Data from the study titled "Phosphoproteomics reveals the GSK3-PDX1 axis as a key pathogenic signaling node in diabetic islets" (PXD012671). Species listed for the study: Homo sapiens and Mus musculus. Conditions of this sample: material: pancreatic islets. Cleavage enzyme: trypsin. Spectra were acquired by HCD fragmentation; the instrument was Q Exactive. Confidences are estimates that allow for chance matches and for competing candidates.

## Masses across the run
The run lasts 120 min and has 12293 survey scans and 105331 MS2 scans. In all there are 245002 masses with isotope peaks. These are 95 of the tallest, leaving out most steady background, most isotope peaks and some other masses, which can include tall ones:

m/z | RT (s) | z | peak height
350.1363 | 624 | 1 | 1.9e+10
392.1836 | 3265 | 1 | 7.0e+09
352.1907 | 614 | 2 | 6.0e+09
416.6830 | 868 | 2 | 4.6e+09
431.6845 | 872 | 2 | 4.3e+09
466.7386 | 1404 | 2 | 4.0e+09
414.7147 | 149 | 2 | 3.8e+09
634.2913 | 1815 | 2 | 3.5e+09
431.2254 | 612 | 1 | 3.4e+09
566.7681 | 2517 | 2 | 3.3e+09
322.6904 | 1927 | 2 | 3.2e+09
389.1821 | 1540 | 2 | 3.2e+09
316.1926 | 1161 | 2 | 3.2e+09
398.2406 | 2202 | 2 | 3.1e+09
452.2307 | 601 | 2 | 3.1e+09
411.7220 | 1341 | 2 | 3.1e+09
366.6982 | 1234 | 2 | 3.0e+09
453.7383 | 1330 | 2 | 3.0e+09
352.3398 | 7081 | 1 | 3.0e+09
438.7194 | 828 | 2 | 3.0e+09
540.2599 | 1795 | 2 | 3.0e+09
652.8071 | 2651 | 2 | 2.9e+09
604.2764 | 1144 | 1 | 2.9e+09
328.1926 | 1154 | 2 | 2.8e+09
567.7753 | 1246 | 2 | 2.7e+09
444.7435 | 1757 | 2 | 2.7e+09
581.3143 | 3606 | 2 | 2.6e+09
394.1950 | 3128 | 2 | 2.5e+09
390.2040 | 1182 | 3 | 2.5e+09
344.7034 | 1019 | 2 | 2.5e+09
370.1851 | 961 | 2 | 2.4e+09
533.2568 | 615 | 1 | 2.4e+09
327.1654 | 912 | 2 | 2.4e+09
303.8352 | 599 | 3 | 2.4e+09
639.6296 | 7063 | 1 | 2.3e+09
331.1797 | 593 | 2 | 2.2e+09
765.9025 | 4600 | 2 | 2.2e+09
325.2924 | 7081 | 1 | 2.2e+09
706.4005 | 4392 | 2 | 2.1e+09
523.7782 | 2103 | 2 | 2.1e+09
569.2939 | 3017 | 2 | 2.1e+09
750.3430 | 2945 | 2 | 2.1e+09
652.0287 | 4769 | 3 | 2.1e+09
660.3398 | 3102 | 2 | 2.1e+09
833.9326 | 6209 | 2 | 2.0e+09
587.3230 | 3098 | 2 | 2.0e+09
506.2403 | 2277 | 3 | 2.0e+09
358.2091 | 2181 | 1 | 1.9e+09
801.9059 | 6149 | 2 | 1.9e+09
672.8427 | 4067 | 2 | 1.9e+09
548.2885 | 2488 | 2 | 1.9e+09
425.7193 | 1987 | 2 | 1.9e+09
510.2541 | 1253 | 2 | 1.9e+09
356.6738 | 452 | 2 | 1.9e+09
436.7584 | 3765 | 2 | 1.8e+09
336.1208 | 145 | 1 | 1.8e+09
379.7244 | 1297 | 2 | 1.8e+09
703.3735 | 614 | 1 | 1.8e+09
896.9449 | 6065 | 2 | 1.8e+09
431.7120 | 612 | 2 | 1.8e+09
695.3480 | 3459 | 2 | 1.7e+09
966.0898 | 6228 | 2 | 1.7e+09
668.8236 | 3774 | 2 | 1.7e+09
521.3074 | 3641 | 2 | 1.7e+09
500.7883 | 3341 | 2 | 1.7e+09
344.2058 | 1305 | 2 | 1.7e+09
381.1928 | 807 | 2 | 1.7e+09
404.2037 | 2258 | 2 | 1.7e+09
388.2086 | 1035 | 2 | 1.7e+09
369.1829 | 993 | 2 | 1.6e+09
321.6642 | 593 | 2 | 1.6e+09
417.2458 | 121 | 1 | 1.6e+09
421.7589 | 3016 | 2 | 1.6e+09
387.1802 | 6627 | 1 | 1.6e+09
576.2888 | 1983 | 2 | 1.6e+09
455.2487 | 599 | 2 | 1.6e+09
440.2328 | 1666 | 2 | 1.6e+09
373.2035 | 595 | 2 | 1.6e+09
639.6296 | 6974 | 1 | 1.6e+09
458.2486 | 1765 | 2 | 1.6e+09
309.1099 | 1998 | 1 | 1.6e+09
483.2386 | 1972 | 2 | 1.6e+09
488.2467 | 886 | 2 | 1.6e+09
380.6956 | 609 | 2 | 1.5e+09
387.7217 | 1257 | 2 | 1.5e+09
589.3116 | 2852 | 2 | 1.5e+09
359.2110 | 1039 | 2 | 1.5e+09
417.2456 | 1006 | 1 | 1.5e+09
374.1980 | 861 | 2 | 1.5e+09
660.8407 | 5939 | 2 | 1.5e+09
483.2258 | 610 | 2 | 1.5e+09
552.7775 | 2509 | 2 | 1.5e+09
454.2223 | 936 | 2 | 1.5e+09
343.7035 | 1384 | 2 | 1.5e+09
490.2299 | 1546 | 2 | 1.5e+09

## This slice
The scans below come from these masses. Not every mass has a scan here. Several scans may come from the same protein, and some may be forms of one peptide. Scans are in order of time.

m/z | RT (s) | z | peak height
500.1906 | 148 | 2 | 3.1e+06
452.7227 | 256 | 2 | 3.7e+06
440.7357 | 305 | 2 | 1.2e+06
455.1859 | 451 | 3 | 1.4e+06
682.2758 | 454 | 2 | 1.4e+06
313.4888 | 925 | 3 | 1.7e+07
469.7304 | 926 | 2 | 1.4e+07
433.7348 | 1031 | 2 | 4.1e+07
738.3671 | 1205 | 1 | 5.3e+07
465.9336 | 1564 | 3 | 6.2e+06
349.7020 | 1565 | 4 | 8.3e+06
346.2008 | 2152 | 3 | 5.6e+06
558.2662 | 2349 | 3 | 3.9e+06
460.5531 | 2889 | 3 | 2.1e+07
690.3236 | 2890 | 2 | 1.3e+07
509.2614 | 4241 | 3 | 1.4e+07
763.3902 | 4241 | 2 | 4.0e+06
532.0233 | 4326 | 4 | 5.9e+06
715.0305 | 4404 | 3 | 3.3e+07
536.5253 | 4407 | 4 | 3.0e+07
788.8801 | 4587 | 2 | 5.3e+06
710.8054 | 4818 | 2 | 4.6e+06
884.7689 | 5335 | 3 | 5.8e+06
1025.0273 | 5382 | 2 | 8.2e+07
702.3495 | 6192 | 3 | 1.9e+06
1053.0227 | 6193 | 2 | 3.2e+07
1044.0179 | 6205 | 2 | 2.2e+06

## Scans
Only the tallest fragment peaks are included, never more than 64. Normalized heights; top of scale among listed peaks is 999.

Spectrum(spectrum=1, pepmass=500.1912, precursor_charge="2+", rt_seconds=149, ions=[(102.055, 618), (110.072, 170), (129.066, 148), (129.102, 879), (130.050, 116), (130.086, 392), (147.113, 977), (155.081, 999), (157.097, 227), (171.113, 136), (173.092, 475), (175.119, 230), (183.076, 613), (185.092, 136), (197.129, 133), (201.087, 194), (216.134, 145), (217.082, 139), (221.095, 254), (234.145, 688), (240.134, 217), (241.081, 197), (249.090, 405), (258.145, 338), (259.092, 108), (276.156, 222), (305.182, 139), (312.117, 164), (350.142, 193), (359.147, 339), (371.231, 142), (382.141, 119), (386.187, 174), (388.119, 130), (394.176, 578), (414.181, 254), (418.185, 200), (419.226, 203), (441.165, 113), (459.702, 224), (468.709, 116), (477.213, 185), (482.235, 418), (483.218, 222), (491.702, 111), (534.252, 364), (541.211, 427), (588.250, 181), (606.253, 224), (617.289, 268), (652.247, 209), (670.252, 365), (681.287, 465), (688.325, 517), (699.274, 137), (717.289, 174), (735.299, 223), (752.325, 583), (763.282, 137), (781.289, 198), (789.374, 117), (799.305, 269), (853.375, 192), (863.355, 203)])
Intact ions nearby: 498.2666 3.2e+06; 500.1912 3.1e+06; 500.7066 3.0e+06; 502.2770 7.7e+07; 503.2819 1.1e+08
Possible peptides:
#1 EAEEM(+15.99)C(+57.02)SK, probability 99%
From: N-alpha-acetyltransferase 15, NatA auxiliary subunit (NAA15, Q9BXJ9) (or a close relative)
Explained peaks: 147.113 (y1) | 129.102 (y1-H2O) | 234.145 (y2) | 102.055 (a1) | 183.076 (b2-H2O) | 394.176 (y3) | 173.092 (a2) | 541.211 (y4) | 130.086 (y1-NH3) | 670.252 (y5) | 606.253 (y5-CH4SO) | 735.299 (y6-CH4SO) | 652.247 (y5-H2O) | 781.289 (y6-H2O) | 201.087 (b2) | 477.213 (y4-CH4SO) | 312.117 (b3-H2O) | 216.134 (y2-H2O) | 441.165 (b4-H2O)
Probable co-eluting peptide: M(+15.99)TAM(+15.99)DNASK (2+, m/z 500.71): 249.090 (b2) | 305.182 (y3) | 419.226 (y4) | 534.252 (y5) | 681.287 (y6) | 752.325 (y7) | 853.375 (y8)

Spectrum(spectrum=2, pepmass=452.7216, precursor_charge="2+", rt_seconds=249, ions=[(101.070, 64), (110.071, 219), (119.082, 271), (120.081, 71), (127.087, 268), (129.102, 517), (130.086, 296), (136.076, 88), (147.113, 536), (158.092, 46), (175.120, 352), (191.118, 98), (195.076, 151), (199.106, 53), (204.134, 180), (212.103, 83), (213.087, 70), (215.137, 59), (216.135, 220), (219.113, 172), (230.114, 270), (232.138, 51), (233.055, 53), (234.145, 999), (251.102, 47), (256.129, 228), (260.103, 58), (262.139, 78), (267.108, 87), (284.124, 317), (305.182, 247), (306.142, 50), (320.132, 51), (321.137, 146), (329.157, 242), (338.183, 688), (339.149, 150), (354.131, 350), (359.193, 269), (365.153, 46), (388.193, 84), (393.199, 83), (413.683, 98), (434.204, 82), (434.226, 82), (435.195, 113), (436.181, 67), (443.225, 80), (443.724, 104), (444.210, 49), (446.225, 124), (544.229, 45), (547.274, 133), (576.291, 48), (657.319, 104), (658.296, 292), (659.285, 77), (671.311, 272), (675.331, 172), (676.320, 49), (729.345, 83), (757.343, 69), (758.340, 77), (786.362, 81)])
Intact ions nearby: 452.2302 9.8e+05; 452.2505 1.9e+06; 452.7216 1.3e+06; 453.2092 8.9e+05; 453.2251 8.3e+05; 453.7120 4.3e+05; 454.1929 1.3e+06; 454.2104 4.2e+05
Possible peptides:
#1 TQQTSPDK, probability 99%
From: N-alpha-acetyltransferase 15, NatA auxiliary subunit (NAA15, Q9BXJ9)
Explained peaks: 147.113 (y1) | 129.102 (y1-H2O) | 130.086 (y1-NH3) | 230.114 (b2) | 359.193 (y3) | 675.331 (y6) | 547.274 (y5) | 446.225 (y4) | 657.319 (y6-H2O) | 212.103 (b2-H2O) | 786.362 (y7-NH3) | 262.139 (y2) | 758.340 (b7) | 213.087 (b2-NH3) | 101.070 (imm. Q) | 444.210 (precursor-NH3 2+)

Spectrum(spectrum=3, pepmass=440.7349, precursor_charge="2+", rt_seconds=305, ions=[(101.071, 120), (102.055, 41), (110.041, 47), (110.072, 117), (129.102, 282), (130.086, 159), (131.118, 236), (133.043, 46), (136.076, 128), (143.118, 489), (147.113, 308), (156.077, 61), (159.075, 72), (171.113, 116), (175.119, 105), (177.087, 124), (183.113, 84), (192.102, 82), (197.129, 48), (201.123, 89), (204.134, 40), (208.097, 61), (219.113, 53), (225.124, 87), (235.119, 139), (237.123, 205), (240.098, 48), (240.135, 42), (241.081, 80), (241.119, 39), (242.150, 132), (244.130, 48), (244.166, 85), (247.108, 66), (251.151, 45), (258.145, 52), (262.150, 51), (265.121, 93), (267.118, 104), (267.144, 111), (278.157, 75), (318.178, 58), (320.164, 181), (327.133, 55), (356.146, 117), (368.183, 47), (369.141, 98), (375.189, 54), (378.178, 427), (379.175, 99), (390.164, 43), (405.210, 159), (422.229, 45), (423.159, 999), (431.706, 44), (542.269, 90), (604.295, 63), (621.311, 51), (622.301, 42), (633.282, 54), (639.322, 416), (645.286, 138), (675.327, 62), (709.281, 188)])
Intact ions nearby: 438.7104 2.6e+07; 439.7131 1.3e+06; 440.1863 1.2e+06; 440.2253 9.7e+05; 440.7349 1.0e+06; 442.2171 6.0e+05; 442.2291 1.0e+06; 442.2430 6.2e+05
Possible peptides:
#1 LQPHSNGK, probability 99%
From: Mevalonate kinase (MVK, Q03426)
Explained peaks: 639.322 (y6) | 147.113 (y1) | 129.102 (y1-H2O) | 320.164 (y6 2+) | 405.210 (y4) | 130.086 (y1-NH3) | 242.150 (b2) | 101.071 (imm. Q) | 110.072 (imm. H) | 542.269 (y5) | 225.124 (b2-NH3) | 318.178 (y3) | 375.189 (y7-H2O 2+) | 621.311 (y6-H2O) | 622.301 (y6-NH3) | 204.134 (y2)

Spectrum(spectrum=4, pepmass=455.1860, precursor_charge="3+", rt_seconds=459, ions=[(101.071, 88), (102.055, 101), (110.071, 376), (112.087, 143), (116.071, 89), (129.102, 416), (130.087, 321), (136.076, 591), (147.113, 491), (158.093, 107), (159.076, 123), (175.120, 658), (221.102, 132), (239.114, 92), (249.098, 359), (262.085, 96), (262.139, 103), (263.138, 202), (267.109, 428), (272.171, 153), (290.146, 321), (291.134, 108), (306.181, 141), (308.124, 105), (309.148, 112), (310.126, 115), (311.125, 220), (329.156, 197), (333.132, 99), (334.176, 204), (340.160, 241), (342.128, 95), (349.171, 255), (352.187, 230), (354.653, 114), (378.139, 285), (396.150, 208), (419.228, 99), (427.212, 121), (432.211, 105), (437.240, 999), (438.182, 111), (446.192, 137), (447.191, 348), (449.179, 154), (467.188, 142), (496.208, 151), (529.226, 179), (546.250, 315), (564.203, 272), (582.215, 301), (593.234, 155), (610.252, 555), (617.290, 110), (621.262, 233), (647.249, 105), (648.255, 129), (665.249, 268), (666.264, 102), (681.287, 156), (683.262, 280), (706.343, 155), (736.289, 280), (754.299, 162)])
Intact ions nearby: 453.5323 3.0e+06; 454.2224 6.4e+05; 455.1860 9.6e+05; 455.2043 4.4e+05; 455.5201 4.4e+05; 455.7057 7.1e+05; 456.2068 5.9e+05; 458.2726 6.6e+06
Possible peptides:
#1 EHEADTANM(+15.99)SDK, probability 99%
From: N-alpha-acetyltransferase 15, NatA auxiliary subunit (NAA15, Q9BXJ9)
Explained peaks: 610.252 (y5) | 147.113 (y1) | 267.109 (b2) | 129.102 (y1-H2O) | 110.071 (imm. H) | 249.098 (b2-H2O) | 130.087 (y1-NH3) | 546.250 (y5-CH4SO) | 582.215 (b5) | 378.139 (b3-H2O) | 683.262 (b6) | 736.289 (b7-H2O) | 564.203 (b5-H2O) | 665.249 (b6-H2O) | 349.171 (y3) | 396.150 (b3) | 754.299 (b7) | 681.287 (y6) | 449.179 (y8 2+) | 496.208 (y4) | 467.188 (b4) | 617.290 (y6-CH4SO) | 432.211 (y4-CH4SO) | 262.139 (y2) | 102.055 (a1) | 333.132 (b6-H2O 2+) | 262.085 (internal NM(+15.99)) | 239.114 (a2)

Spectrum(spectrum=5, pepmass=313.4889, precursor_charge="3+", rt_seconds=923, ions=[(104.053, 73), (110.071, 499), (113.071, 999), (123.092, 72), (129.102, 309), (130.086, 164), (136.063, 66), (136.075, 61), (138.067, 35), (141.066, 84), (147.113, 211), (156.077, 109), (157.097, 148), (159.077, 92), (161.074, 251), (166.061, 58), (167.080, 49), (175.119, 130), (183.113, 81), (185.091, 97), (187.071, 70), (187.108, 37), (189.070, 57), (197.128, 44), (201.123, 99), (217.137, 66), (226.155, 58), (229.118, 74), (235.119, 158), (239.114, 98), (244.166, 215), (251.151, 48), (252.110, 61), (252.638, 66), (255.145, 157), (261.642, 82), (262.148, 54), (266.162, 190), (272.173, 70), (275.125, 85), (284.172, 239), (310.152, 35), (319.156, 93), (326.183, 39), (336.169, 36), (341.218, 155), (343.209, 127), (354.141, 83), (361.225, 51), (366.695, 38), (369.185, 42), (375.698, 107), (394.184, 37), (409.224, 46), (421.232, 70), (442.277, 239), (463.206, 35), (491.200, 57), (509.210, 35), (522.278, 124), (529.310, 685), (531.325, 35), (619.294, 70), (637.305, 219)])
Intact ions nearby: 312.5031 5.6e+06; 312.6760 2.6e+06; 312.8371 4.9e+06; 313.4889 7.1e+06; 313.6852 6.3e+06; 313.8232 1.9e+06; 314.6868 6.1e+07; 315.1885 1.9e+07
Possible peptides:
#1 GMLDTHHK, probability 99%
From: Eukaryotic translation initiation factor 5 (EIF5, P55010)
Explained peaks: 110.071 (imm. H) | 129.102 (y1-H2O) | 161.074 (a2) | 284.172 (y2) | 637.305 (y5) | 147.113 (y1) | 266.162 (y2-H2O) | 130.086 (y1-NH3) | 522.278 (y4) | 375.698 (y6 2+) | 319.156 (y5 2+) | 354.141 (internal DTH) | 261.642 (y4 2+) | 104.053 (imm. M) | 421.232 (y3) | 619.294 (y5-H2O) | 252.638 (y4-H2O 2+) | 189.070 (b2) | 491.200 (internal DTHH) | 366.695 (y6-H2O 2+) | 310.152 (y5-H2O 2+)

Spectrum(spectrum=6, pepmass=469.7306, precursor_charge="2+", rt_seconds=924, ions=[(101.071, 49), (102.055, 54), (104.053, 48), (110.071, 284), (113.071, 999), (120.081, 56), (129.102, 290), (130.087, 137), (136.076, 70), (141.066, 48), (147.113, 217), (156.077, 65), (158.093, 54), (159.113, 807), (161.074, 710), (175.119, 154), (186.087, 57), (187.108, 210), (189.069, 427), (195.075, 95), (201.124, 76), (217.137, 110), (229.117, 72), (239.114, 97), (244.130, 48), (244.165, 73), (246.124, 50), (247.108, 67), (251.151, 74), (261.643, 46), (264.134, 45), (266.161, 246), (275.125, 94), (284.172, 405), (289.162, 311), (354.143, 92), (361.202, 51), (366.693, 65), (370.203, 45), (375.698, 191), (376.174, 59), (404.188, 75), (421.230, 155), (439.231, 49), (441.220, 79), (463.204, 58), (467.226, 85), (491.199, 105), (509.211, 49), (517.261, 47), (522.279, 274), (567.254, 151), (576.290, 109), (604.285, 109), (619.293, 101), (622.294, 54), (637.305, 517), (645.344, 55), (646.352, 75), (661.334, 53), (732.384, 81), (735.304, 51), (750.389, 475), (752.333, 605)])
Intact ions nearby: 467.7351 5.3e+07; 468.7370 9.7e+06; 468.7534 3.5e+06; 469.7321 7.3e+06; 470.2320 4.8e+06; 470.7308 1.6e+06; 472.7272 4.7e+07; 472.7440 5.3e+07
Same neutral mass as scan 5, in a different charge state and at about the same time. The peaks in common include scan 5's b2, y1, y2, y3, y4, y4 2+, y5 and y6 2+.
Possible peptides:
#1 GMLDTHHK, probability 99%
From: Eukaryotic translation initiation factor 5 (EIF5, P55010)
Explained peaks: 161.074 (a2) | 637.305 (y5) | 750.389 (y6) | 189.069 (b2) | 284.172 (y2) | 129.102 (y1-H2O) | 110.071 (imm. H) | 522.279 (y4) | 266.161 (y2-H2O) | 147.113 (y1) | 375.698 (y6 2+) | 421.230 (y3) | 130.087 (y1-NH3) | 491.199 (internal DTHH) | 619.293 (y5-H2O) | 354.143 (internal DTH) | 467.226 (internal LDTH) | 732.384 (y6-H2O) | 441.220 (y7 2+) | 366.693 (y6-H2O 2+) | 376.174 (internal THH) | 104.053 (imm. M) | 261.643 (y4 2+)

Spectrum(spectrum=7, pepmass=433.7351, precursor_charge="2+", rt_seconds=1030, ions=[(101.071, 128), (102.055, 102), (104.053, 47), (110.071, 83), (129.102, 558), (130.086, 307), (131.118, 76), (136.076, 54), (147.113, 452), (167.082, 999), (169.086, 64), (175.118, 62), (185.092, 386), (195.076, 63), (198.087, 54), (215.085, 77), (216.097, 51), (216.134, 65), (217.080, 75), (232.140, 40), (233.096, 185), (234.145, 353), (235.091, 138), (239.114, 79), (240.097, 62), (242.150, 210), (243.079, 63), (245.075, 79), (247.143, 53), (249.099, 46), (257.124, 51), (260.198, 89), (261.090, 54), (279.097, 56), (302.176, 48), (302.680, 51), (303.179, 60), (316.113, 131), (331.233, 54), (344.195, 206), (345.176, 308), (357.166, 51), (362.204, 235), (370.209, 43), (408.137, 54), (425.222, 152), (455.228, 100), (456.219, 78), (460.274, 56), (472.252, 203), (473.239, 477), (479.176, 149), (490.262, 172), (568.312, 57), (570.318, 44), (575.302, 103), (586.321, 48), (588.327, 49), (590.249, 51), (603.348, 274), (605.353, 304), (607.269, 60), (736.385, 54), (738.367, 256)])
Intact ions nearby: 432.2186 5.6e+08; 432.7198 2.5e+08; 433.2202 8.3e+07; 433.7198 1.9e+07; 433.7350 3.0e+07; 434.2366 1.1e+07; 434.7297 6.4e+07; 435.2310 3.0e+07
Possible peptides:
#1 KYDEAIK, probability 99%
From: N-alpha-acetyltransferase 15, NatA auxiliary subunit (NAA15, Q9BXJ9) (or a close relative)
Explained peaks: 129.102 (y1-H2O) | 147.113 (y1) | 130.086 (y1-NH3) | 738.367 (y6) | 425.222 (precursor-NH3 2+) | 575.302 (y5) | 102.055 (imm. E) | 260.198 (y2) | 607.269 (b5) | 460.274 (y4) | 136.076 (imm. Y) | 331.233 (y3) | 590.249 (b5-NH3)

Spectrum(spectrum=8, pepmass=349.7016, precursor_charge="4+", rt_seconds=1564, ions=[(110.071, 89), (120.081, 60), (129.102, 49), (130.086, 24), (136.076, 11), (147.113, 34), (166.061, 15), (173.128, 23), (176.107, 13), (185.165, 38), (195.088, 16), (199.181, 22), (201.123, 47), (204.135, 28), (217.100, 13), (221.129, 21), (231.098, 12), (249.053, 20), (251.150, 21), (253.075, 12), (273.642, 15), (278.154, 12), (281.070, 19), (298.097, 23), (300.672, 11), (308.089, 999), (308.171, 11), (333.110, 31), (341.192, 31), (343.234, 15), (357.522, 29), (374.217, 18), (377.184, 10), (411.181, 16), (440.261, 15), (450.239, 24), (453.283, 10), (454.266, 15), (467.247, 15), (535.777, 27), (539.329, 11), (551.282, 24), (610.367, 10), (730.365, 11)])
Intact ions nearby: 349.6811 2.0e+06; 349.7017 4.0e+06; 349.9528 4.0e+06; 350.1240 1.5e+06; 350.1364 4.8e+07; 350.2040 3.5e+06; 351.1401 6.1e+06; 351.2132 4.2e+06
Possible peptides:
#1 VILHGEHAVVHGK, probability 99%
From: Mevalonate kinase (MVK, Q03426)
Explained peaks: 110.071 (imm. H) | 129.102 (y1-H2O) | 185.165 (a2) | 147.113 (y1) | 341.192 (y3) | 357.522 (y10 3+) | 204.135 (y2) | 535.777 (y10 2+) | 130.086 (y1-NH3) | 374.217 (y7 2+) | 440.261 (y4) | 467.247 (y9 2+) | 539.329 (y5) | 610.367 (y6)

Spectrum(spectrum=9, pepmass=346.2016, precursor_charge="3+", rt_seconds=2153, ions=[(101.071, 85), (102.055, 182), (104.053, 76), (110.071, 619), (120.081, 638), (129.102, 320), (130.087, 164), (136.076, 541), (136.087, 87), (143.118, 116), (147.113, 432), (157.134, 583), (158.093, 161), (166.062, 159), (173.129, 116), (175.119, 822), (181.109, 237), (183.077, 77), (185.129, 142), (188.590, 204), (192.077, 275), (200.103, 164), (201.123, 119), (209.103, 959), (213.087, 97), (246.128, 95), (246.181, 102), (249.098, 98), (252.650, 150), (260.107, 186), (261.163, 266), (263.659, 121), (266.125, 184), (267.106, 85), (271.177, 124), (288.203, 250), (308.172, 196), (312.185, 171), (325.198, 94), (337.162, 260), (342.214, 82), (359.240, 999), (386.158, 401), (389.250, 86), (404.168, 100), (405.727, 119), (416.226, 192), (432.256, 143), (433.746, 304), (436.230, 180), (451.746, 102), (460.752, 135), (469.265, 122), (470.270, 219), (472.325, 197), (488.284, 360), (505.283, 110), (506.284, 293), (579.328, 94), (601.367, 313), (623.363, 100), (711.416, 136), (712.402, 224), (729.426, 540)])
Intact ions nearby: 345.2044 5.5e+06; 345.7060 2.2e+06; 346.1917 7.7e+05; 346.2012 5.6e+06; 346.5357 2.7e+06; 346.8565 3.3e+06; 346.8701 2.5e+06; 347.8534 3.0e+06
Possible peptides:
#1 LGHQLAEIR, probability 75%
#2 LGHQLEAIR, probability 25%
The peaks leave doubt about the order of one residue pair.
From: Rotatin (RTTN, Q86VV8), if the peptide is right
Explained peaks (top candidate): 175.119 (y1) | 110.071 (imm. H) | 729.426 (y6) | 488.284 (y4) | 601.367 (y5) | 433.746 (y7 2+) | 288.203 (y2) | 712.402 (y6-NH3) | 470.270 (y4-H2O) | 308.172 (b3) | 102.055 (imm. E) | 436.230 (b4) | 158.093 (y1-NH3) | 711.416 (y6-H2O) | 271.177 (y2-NH3) | 143.118 (a2) | 101.071 (imm. Q)

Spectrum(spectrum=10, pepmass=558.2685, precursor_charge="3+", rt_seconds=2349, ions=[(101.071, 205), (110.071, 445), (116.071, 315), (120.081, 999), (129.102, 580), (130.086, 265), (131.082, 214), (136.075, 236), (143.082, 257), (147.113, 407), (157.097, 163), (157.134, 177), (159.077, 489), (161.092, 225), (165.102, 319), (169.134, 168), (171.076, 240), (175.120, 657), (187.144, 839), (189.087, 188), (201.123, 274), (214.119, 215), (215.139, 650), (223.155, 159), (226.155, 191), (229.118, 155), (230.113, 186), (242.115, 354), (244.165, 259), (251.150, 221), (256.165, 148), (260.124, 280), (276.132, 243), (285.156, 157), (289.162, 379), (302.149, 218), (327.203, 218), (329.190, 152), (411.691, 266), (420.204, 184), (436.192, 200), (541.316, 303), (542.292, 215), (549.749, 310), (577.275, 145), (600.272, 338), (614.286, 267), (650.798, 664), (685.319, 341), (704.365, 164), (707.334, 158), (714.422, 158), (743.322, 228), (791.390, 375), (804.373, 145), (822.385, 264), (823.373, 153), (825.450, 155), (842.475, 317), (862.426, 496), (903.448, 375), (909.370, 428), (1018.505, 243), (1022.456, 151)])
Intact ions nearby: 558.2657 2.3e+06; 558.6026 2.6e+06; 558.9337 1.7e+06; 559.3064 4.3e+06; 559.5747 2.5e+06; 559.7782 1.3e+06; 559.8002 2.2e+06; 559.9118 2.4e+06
Possible peptides:
#1 TGTITTFEHAH(+57.02)NMR, probability 75%
From: Elongation factor 2 (EEF2, P13639), if the peptide is right
Explained peaks: 120.081 (imm. F) | 650.798 (y10 2+) | 175.120 (y1) | 159.077 (b2) | 110.071 (imm. H) | 242.115 (b3-H2O) | 685.319 (y5) | 600.272 (y9 2+) | 549.749 (y8 2+) | 260.124 (b3) | 614.286 (y4) | 411.691 (y6 2+) | 822.385 (y6) | 131.082 (a2) | 420.204 (y3) | 704.365 (b7-H2O) | 707.334 (y11 2+)

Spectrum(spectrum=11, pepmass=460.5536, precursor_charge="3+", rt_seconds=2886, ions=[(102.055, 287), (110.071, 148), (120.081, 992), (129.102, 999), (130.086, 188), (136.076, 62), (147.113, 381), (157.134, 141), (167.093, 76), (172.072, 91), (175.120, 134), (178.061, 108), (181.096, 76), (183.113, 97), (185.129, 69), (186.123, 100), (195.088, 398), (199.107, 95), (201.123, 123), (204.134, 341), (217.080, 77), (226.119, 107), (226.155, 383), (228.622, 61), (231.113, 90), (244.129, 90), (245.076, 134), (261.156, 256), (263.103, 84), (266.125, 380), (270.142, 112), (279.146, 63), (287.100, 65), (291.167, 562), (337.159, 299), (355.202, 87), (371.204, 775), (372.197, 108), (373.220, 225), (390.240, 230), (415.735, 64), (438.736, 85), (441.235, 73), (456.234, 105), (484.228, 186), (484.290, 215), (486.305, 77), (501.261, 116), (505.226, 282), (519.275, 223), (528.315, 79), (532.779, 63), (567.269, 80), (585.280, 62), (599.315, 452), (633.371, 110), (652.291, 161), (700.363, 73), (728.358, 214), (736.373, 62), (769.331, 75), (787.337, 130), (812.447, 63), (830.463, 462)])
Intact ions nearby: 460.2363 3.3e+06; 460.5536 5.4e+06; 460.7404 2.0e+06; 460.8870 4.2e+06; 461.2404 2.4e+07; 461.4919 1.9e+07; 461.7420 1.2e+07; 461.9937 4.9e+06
Possible peptides:
#1 RVDIDEFDENK, probability 99%
From: Actin-related protein 2/3 complex subunit 5-like protein (ARPC5L, Q9BPX5)
Explained peaks: 129.102 (y1-H2O) | 120.081 (b2-NH3 2+) | 371.204 (b3) | 599.315 (b5) | 147.113 (y1) | 102.055 (imm. E) | 505.226 (y4) | 261.156 (y2) | 484.290 (b4) | 728.358 (b6) | 130.086 (y1-NH3) | 652.291 (y5) | 244.129 (y2-NH3) | 700.363 (a6)
Probable co-eluting peptide: GHAAFTSDPKPTIEVSGK (4+, m/z 461.24): 195.088 (b2) | 204.134 (y2) | 266.125 (b3) | 291.167 (y3) | 337.159 (b4) | 484.228 (b5) | 519.275 (y5) | 585.280 (b6) | 787.337 (b8) | 830.463 (y8)

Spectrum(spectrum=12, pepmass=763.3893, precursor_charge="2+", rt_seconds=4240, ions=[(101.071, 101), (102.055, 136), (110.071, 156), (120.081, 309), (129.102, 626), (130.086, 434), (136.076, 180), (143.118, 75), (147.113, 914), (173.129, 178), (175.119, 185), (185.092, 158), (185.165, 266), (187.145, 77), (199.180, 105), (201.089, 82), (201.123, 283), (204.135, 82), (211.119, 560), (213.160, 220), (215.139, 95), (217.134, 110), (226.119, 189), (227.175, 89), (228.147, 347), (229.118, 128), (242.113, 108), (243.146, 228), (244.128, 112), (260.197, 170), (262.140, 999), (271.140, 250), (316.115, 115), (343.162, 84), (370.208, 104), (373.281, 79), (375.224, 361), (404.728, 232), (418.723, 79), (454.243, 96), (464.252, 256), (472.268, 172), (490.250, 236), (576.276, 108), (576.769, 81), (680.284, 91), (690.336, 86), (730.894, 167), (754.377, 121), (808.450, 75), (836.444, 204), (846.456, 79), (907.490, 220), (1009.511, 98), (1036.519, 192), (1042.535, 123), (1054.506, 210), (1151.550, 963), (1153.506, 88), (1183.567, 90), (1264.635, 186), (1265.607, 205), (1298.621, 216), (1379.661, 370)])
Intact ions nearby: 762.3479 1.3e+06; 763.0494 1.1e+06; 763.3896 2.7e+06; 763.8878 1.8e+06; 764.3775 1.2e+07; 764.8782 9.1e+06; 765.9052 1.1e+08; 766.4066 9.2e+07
Possible peptides:
#1 ARPFPD(-18.01)GLAEDIDK, probability 85%
From: Elongation factor 2 (EEF2, P13639)
Explained peaks: 262.140 (y2) | 1151.550 (b11) | 147.113 (y1) | 129.102 (y1-H2O) | 211.119 (b2-NH3) | 130.086 (y1-NH3) | 1379.661 (b13) | 375.224 (y3) | 228.147 (b2) | 120.081 (imm. F) | 201.123 (internal DI-CO) | 490.250 (y4) | 907.490 (b9) | 1298.621 (y12) | 1054.506 (y10) | 836.444 (b8) | 1036.519 (b10) | 1264.635 (b12) | 472.268 (b4) | 102.055 (imm. E) | 229.118 (internal DI) | 754.377 (precursor-H2O 2+) | 316.115 (internal AED) | 244.128 (y2-H2O) | 576.276 (b11 2+) | 454.243 (b9 2+) | 1183.567 (y11-H2O) | 690.336 (y6) | 201.089 (internal AE) | 418.723 (b8 2+) | 808.450 (a8)

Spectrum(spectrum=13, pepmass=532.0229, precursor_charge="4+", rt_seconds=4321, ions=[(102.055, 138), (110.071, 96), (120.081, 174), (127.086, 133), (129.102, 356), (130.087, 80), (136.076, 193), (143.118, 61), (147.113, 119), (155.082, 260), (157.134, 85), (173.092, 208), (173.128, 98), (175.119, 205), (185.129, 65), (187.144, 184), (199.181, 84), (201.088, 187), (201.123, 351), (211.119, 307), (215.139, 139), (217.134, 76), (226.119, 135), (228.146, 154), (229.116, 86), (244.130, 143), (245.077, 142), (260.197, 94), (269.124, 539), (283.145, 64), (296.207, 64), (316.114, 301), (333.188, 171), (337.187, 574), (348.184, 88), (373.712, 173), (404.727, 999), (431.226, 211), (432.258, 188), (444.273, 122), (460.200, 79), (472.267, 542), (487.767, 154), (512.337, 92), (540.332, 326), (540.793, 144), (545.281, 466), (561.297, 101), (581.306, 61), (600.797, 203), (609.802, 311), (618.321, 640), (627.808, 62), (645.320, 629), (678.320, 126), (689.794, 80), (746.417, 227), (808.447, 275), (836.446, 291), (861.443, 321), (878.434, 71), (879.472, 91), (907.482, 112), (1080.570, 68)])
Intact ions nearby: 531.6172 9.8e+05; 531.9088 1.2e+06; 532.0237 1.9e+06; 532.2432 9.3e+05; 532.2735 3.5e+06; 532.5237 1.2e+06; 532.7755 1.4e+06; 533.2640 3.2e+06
Against scan 12, the neutral mass is about 599.30 Da heavier. The peaks in common include scan 12's b2, b4, b8 and b9. Shifted by that mass: that scan's y1 to 746.417 (y7 here), y2 to 861.443 (y8 here).
Possible peptides:
#1 ARPFPD(-18.01)GLAEDIDKGEVSAR, probability 85%
From: Elongation factor 2 (EEF2, P13639)
Explained peaks: 618.321 (y6) | 645.320 (y12 2+) | 472.267 (b4) | 545.281 (y10 2+) | 201.123 (internal DI-CO) | 861.443 (y8) | 609.802 (y11 2+) | 211.119 (b2-NH3) | 316.114 (internal AED) | 836.446 (b8) | 808.447 (a8) | 746.417 (y7) | 431.226 (y8 2+) | 173.092 (internal AE-CO) | 175.119 (y1) | 600.797 (y11-H2O 2+) | 432.258 (y4) | 201.088 (internal AE) | 120.081 (imm. F) | 373.712 (y7 2+) | 333.188 (y3) | 487.767 (y9 2+) | 228.146 (b2) | 244.130 (internal DK) | 245.077 (internal ED) | 102.055 (imm. E) | 444.273 (a4) | 907.482 (b9) | 561.297 (y5) | 229.116 (internal DI) | 157.134 (internal LA-CO) | 185.129 (internal LA)

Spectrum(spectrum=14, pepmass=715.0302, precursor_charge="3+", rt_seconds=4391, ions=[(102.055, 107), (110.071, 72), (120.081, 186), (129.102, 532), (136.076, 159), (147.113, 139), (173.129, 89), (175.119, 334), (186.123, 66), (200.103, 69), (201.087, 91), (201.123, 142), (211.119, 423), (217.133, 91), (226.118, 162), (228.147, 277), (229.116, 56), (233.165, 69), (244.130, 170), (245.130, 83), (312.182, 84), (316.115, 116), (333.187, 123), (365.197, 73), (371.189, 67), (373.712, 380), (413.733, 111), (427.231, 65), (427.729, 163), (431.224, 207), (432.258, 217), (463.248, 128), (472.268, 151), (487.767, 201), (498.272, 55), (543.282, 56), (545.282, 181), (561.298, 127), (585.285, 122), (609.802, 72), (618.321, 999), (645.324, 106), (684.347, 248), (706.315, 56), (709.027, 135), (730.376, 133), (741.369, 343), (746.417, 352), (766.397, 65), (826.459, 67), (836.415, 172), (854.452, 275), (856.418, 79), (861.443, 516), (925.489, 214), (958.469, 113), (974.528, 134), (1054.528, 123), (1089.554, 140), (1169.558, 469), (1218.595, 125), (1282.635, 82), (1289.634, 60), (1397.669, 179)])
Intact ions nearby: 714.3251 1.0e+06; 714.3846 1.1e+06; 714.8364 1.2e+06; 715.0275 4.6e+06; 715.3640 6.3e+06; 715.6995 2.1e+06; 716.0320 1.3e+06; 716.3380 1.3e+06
Relative to scan 13, this peptide measures about 18.01 Da heavier. Shared peaks include scan 13's y7, y7 2+, y8, y8 2+, y9 2+, y10 2+, y11 2+ and y12 2+. Shifted by that mass: that scan's b8 to 854.452, b9 to 925.489.
Possible peptides:
#1 ARPFPDGLAEDIDKGEVSAR, probability 99%
From: Elongation factor 2 (EEF2, P13639)
Explained peaks: 618.321 (y6) | 861.443 (y8) | 1169.558 (b11) | 211.119 (b2-NH3) | 373.712 (y7 2+) | 746.417 (y7) | 741.369 (b7) | 175.119 (y1) | 228.147 (b2) | 854.452 (b8) | 684.347 (b6) | 432.258 (y4) | 925.489 (b9) | 431.224 (y8 2+) | 487.767 (y9 2+) | 120.081 (imm. F) | 545.282 (y10 2+) | 1397.669 (b13) | 836.415 (y16 2+) | 244.130 (internal DK) | 427.729 (b8 2+) | 472.268 (b4) | 201.123 (internal DI-CO) | 1089.554 (y10) | 709.027 (precursor-H2O 3+) | 974.528 (y9) | 730.376 (y14 2+) | 463.248 (b9 2+) | 561.298 (y5) | 1218.595 (y11) | 333.187 (y3) | 1054.528 (b10) | 585.285 (b11 2+) | 316.115 (internal AED) | 958.469 (y18 2+) | 102.055 (imm. E) | 645.324 (y12 2+) | 201.087 (internal AE) | 217.133 (internal PF-CO) | 245.130 (internal PF) | 1282.635 (b12) | 856.418 (b16 2+) | 365.197 (y7-NH3 2+) | 609.802 (y11 2+) | 826.459 (a8) | 371.189 (b7 2+) | 186.123 (internal KG) | 1289.634 (y12) | 229.116 (internal DI)

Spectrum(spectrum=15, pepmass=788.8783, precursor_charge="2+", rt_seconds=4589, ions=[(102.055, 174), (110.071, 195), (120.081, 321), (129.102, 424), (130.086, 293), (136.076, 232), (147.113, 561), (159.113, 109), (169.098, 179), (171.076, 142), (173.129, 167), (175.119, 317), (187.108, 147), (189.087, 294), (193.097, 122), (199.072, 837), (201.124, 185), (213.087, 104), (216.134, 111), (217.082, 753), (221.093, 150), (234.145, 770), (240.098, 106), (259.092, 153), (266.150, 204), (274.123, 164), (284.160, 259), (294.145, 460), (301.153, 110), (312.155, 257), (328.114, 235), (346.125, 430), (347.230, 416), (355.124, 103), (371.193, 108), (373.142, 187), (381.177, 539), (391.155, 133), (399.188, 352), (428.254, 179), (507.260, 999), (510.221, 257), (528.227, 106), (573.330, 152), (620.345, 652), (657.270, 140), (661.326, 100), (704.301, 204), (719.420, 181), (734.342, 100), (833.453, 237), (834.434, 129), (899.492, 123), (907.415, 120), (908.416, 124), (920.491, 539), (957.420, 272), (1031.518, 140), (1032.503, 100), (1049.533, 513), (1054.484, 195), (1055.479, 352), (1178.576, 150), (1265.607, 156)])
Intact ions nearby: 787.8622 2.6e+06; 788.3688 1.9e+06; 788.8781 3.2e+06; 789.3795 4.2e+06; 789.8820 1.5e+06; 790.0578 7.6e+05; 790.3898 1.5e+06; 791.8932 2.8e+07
Possible peptides:
#1 ET(-18.01)VSEESNVLC(+57.02)LSK, probability 50%
#2 E(-18.01)TVSEESNVLC(+57.02)LSK, probability 40%
These differ only in where the modification sits.
From: Elongation factor 2 (EEF2, P13639)
Explained peaks (top candidate): 507.260 (y4) | 199.072 (internal SE-H2O) | 234.145 (y2) | 217.082 (internal SE) | 620.345 (y5) | 147.113 (y1) | 381.177 (b4-H2O) | 920.491 (y8) | 1049.533 (y9) | 294.145 (b3-H2O) | 346.125 (internal SEE) | 129.102 (y1-H2O) | 347.230 (y3) | 399.188 (b4) | 189.087 (internal SE-CO) | 130.086 (y1-NH3) | 957.420 (b9) | 284.160 (a3) | 312.155 (b3) | 510.221 (b5-H2O) | 833.453 (y7) | 328.114 (internal SEE-H2O) | 201.124 (internal LS) | 719.420 (y6) | 169.098 (internal VS-H2O) | 102.055 (a1) | 173.129 (internal LS-CO) | 274.123 (internal LC(+57.02)) | 1265.607 (y11) | 259.092 (internal EE) | 1178.576 (y10) | 187.108 (internal VS) | 657.270 (b6) | 1031.518 (y9-H2O) | 216.134 (y2-H2O) | 301.153 (internal SNV) | 159.113 (internal VS-CO) | 371.193 (a4) | 528.227 (b5) | 213.087 (b2) | 1032.503 (y9-NH3)

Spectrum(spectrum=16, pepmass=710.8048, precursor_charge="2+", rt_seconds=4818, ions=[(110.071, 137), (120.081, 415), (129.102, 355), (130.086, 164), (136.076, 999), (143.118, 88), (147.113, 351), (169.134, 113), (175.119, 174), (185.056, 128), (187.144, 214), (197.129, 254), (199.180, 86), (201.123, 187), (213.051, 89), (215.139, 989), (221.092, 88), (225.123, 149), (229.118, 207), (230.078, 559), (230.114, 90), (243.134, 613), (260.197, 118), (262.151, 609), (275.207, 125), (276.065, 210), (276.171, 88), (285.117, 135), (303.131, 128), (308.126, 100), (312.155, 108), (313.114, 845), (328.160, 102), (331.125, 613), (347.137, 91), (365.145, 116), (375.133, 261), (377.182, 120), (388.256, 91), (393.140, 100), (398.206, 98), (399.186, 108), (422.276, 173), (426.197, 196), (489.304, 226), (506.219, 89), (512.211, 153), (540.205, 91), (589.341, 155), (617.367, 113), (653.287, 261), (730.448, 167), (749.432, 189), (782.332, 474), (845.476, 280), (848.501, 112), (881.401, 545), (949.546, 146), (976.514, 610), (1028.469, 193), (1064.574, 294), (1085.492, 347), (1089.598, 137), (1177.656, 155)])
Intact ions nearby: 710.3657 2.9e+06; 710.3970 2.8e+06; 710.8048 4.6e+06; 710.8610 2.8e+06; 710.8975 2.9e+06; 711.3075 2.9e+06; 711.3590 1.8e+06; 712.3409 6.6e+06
Possible peptides:
#1 N(+0.98)GYGFVEFEDSR, probability 98%
From: Serine/arginine-rich splicing factor 6 (SRSF6, Q13247)
Explained peaks: 136.076 (imm. Y) | 262.151 (y2) | 881.401 (y7) | 782.332 (y6) | 120.081 (imm. F) | 1085.492 (y9) | 653.287 (y5) | 375.133 (b4-H2O) | 1028.469 (y8) | 175.119 (y1) | 512.211 (a5) | 377.182 (y3) | 365.145 (a4) | 393.140 (b4) | 308.126 (a3) | 540.205 (b5) | 506.219 (y4)

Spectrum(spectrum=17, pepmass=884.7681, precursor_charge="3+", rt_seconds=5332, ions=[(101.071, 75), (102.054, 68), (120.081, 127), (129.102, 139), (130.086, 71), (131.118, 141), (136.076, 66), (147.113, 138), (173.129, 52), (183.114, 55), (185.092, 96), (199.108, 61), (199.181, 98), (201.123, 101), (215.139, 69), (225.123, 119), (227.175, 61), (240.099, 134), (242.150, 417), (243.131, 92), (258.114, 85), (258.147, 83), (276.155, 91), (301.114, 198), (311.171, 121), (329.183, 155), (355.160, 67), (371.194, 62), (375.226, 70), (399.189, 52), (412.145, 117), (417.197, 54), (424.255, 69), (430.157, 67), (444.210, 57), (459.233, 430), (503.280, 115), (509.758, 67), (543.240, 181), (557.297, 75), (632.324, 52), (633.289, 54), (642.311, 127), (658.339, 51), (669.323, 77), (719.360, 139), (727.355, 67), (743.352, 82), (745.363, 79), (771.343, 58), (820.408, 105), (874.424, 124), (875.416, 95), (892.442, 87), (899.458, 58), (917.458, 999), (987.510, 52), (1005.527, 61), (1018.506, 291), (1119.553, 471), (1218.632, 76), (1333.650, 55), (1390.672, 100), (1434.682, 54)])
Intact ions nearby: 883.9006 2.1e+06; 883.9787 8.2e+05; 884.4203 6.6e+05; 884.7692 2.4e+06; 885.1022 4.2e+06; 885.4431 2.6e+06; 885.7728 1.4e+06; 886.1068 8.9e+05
Possible peptides:
#1 LQSLDTSFLEQGDVTTPTSEQVEK, probability 99%
From: Mevalonate kinase (MVK, Q03426)
Explained peaks: 917.458 (y8) | 1119.553 (y10) | 459.233 (y8 2+) | 242.150 (b2) | 1018.506 (y9) | 301.114 (internal QGD) | 543.240 (internal PTSEQ) | 329.183 (b3) | 129.102 (y1-H2O) | 719.360 (y6) | 147.113 (y1) | 642.311 (internal PTSEQV) | 120.081 (imm. F) | 874.424 (b8-H2O) | 311.171 (b3-H2O) | 225.123 (b2-NH3) | 503.280 (y4) | 820.408 (y7) | 201.123 (internal SL) | 1390.672 (y13) | 875.416 (b8-NH3) | 276.155 (y2) | 892.442 (b8) | 258.147 (y2-H2O) | 1218.632 (y11) | 101.071 (imm. Q) | 557.297 (b5) | 130.086 (y1-NH3) | 375.226 (y3) | 424.255 (b4-H2O) | 102.054 (imm. E) | 430.157 (internal EQGD) | 509.758 (y9 2+) | 727.355 (b7-H2O) | 371.194 (internal LEQ) | 199.108 (internal TP) | 1005.527 (b9) | 899.458 (y8-H2O) | 444.210 (internal QSLD) | 1333.650 (y12) | 183.114 (internal SL-H2O) | 1434.682 (b13) | 417.197 (internal SLDT) | 173.129 (internal SL-CO) | 632.324 (y5) | 987.510 (b9-H2O) | 658.339 (b6)

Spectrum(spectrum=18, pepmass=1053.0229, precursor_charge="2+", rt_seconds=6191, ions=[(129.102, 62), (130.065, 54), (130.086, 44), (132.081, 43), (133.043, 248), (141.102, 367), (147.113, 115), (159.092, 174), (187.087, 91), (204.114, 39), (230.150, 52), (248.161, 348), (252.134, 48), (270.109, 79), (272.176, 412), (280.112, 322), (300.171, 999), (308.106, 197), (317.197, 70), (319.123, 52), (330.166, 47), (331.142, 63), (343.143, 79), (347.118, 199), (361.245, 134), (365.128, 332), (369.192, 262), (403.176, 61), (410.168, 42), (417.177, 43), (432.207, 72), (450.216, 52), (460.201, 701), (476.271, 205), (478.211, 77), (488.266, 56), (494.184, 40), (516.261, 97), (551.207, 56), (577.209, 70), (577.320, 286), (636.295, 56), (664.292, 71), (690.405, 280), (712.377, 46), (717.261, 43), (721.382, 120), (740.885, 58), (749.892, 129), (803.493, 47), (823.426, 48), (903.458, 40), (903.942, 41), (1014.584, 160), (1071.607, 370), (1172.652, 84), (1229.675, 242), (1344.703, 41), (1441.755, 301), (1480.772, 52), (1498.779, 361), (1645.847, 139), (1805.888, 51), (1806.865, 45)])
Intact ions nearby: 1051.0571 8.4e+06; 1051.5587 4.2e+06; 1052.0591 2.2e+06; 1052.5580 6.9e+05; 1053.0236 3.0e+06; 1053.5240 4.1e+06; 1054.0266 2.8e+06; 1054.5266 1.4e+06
Possible peptides:
#1 IWC(+57.02)FGPDGTGPNILTDITK, probability 99%
From: Elongation factor 2 (EEF2, P13639)
Explained peaks: 300.171 (b2) | 460.201 (b3) | 272.176 (a2) | 1071.607 (y10) | 1498.779 (y15) | 248.161 (y2) | 365.128 (internal C(+57.02)FG) | 280.112 (internal C(+57.02)F-CO) | 1441.755 (y14) | 577.320 (y5) | 690.405 (y6) | 133.043 (imm. C(cam)) | 1229.675 (y12) | 476.271 (y4) | 347.118 (internal WC(+57.02)) | 308.106 (internal C(+57.02)F) | 159.092 (imm. W) | 1014.584 (y9) | 1645.847 (y16) | 361.245 (y3) | 749.892 (y15 2+) | 721.382 (y14 2+) | 147.113 (y1) | 1172.652 (y11) | 270.109 (internal GPD) | 432.207 (a3) | 664.292 (b5) | 129.102 (y1-H2O) | 740.885 (y15-H2O 2+) | 636.295 (a5) | 551.207 (internal WC(+57.02)FG) | 230.150 (y2-H2O) | 319.123 (internal WC(+57.02)-CO) | 1480.772 (y15-H2O) | 1805.888 (y17) | 823.426 (y16 2+) | 803.493 (y7) | 330.166 (internal LTD) | 712.377 (y14-H2O 2+) | 130.086 (y1-NH3) | 417.177 (internal FGPD) | 1344.703 (y13) | 494.184 (internal WC(+57.02)F)

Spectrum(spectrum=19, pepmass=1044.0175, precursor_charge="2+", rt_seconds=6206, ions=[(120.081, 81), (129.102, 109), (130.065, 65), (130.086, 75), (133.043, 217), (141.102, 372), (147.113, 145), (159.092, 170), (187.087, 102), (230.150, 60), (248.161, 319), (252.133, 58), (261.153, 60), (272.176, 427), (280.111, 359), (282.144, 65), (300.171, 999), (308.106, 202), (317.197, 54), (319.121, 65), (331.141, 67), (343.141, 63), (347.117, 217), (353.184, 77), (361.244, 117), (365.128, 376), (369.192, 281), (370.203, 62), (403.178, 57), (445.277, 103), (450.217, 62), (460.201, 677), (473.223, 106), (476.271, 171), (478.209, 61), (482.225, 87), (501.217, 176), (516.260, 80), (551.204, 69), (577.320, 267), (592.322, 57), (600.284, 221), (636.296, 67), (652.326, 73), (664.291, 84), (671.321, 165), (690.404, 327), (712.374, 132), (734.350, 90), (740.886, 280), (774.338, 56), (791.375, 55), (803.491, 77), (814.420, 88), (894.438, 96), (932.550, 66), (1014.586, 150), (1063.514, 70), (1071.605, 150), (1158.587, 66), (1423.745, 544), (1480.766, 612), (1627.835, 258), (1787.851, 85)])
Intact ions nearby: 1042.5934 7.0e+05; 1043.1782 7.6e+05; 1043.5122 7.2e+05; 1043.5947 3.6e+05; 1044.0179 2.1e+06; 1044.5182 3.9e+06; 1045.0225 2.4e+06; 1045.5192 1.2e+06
Compared with scan 18, the neutral mass is about 18.01 Da lighter. Shared peaks include scan 18's y2, y3, y4, y5, y6, y7, y9 and y10. Shifted by that mass, divided by the ion's charge: that scan's y14 to 1423.745, y14 2+ to 712.374, y15 to 1480.766, y15 2+ to 740.886, y16 to 1627.835.
Possible peptides:
#1 IWC(+57.02)FGPD(-18.01)GTGPNILTDITK, probability 70%
#2 IWC(+57.02)FGPDGT(-18.01)GPNILTDITK, probability 20%
These differ only in where the modification sits.
From: Elongation factor 2 (EEF2, P13639)
Explained peaks (top candidate): 300.171 (b2) | 460.201 (b3) | 1480.766 (y15) | 1423.745 (y14) | 272.176 (a2) | 365.128 (internal C(+57.02)FG) | 280.111 (internal C(+57.02)F-CO) | 690.404 (y6) | 248.161 (y2) | 740.886 (y15 2+) | 577.320 (y5) | 1627.835 (y16) | 347.117 (internal WC(+57.02)) | 133.043 (imm. C(cam)) | 308.106 (internal C(+57.02)F) | 476.271 (y4) | 159.092 (imm. W) | 1014.586 (y9) | 1071.605 (y10) | 147.113 (y1) | 712.374 (y14 2+) | 361.244 (y3) | 129.102 (y1-H2O) | 894.438 (y17 2+) | 814.420 (y16 2+) | 1787.851 (y17) | 664.291 (b5) | 120.081 (imm. F) | 803.491 (y7) | 130.086 (y1-NH3) | 551.204 (internal WC(+57.02)FG) | 636.296 (a5) | 319.121 (internal WC(+57.02)-CO) | 230.150 (y2-H2O)

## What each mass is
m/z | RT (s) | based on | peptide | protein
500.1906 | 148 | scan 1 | EAEEM(+15.99)C(+57.02)SK | NAA15 (or a close relative)
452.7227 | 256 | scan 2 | TQQTSPDK | NAA15
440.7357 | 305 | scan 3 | LQPHSNGK | MVK
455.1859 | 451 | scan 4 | EHEADTANM(+15.99)SDK | NAA15
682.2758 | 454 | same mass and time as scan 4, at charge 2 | EHEADTANM(+15.99)SDK | NAA15
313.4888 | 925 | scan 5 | GMLDTHHK | EIF5
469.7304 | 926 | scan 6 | GMLDTHHK | EIF5
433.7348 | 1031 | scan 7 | KYDEAIK | NAA15 (or a close relative)
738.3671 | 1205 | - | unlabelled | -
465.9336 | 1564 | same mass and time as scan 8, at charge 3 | VILHGEHAVVHGK | MVK
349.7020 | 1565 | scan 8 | VILHGEHAVVHGK | MVK
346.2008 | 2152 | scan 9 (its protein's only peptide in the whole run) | LGHQLAEIR (uncertain) | RTTN, if the peptide is right (rests on one peptide)
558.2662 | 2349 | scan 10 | TGTITTFEHAH(+57.02)NMR (uncertain) | EEF2, if the peptide is right
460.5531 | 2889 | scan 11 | RVDIDEFDENK | ARPC5L
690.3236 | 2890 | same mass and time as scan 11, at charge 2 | RVDIDEFDENK | ARPC5L
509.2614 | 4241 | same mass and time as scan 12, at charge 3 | ARPFPD(-18.01)GLAEDIDK | EEF2
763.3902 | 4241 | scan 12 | ARPFPD(-18.01)GLAEDIDK | EEF2
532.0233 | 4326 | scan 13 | ARPFPD(-18.01)GLAEDIDKGEVSAR | EEF2
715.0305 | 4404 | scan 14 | ARPFPDGLAEDIDKGEVSAR | EEF2
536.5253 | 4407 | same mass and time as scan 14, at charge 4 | ARPFPDGLAEDIDKGEVSAR | EEF2
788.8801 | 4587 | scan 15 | ET(-18.01)VSEESNVLC(+57.02)LSK (site uncertain) | EEF2
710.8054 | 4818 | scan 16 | N(+0.98)GYGFVEFEDSR | SRSF6
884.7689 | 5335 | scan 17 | LQSLDTSFLEQGDVTTPTSEQVEK | MVK
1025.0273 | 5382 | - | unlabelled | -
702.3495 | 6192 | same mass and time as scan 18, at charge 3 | IWC(+57.02)FGPDGTGPNILTDITK | EEF2
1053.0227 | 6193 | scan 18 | IWC(+57.02)FGPDGTGPNILTDITK | EEF2
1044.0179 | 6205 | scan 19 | IWC(+57.02)FGPD(-18.01)GTGPNILTDITK (site uncertain) | EEF2

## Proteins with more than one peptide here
- Scans 1, 2, 4 and 7: 4 peptides of N-alpha-acetyltransferase 15, NatA auxiliary subunit (NAA15, Q9BXJ9). These scans cover residues 95-101, 177-184, 460-467 and 579-590 of its 866 residues. 2 of the peptides could also come from a close relative.
- Scans 3, 8 and 17: 3 peptides of Mevalonate kinase (MVK, Q03426). These scans cover residues 14-26, 41-48 and 67-90 of its 396 residues.
- Scans 12, 13, 14, 15, 18 and 19: 4 peptides of Elongation factor 2 (EEF2, P13639). These scans cover residues 581-594, 606-625 and 649-667 of its 858 residues. Scan 10 may belong here too.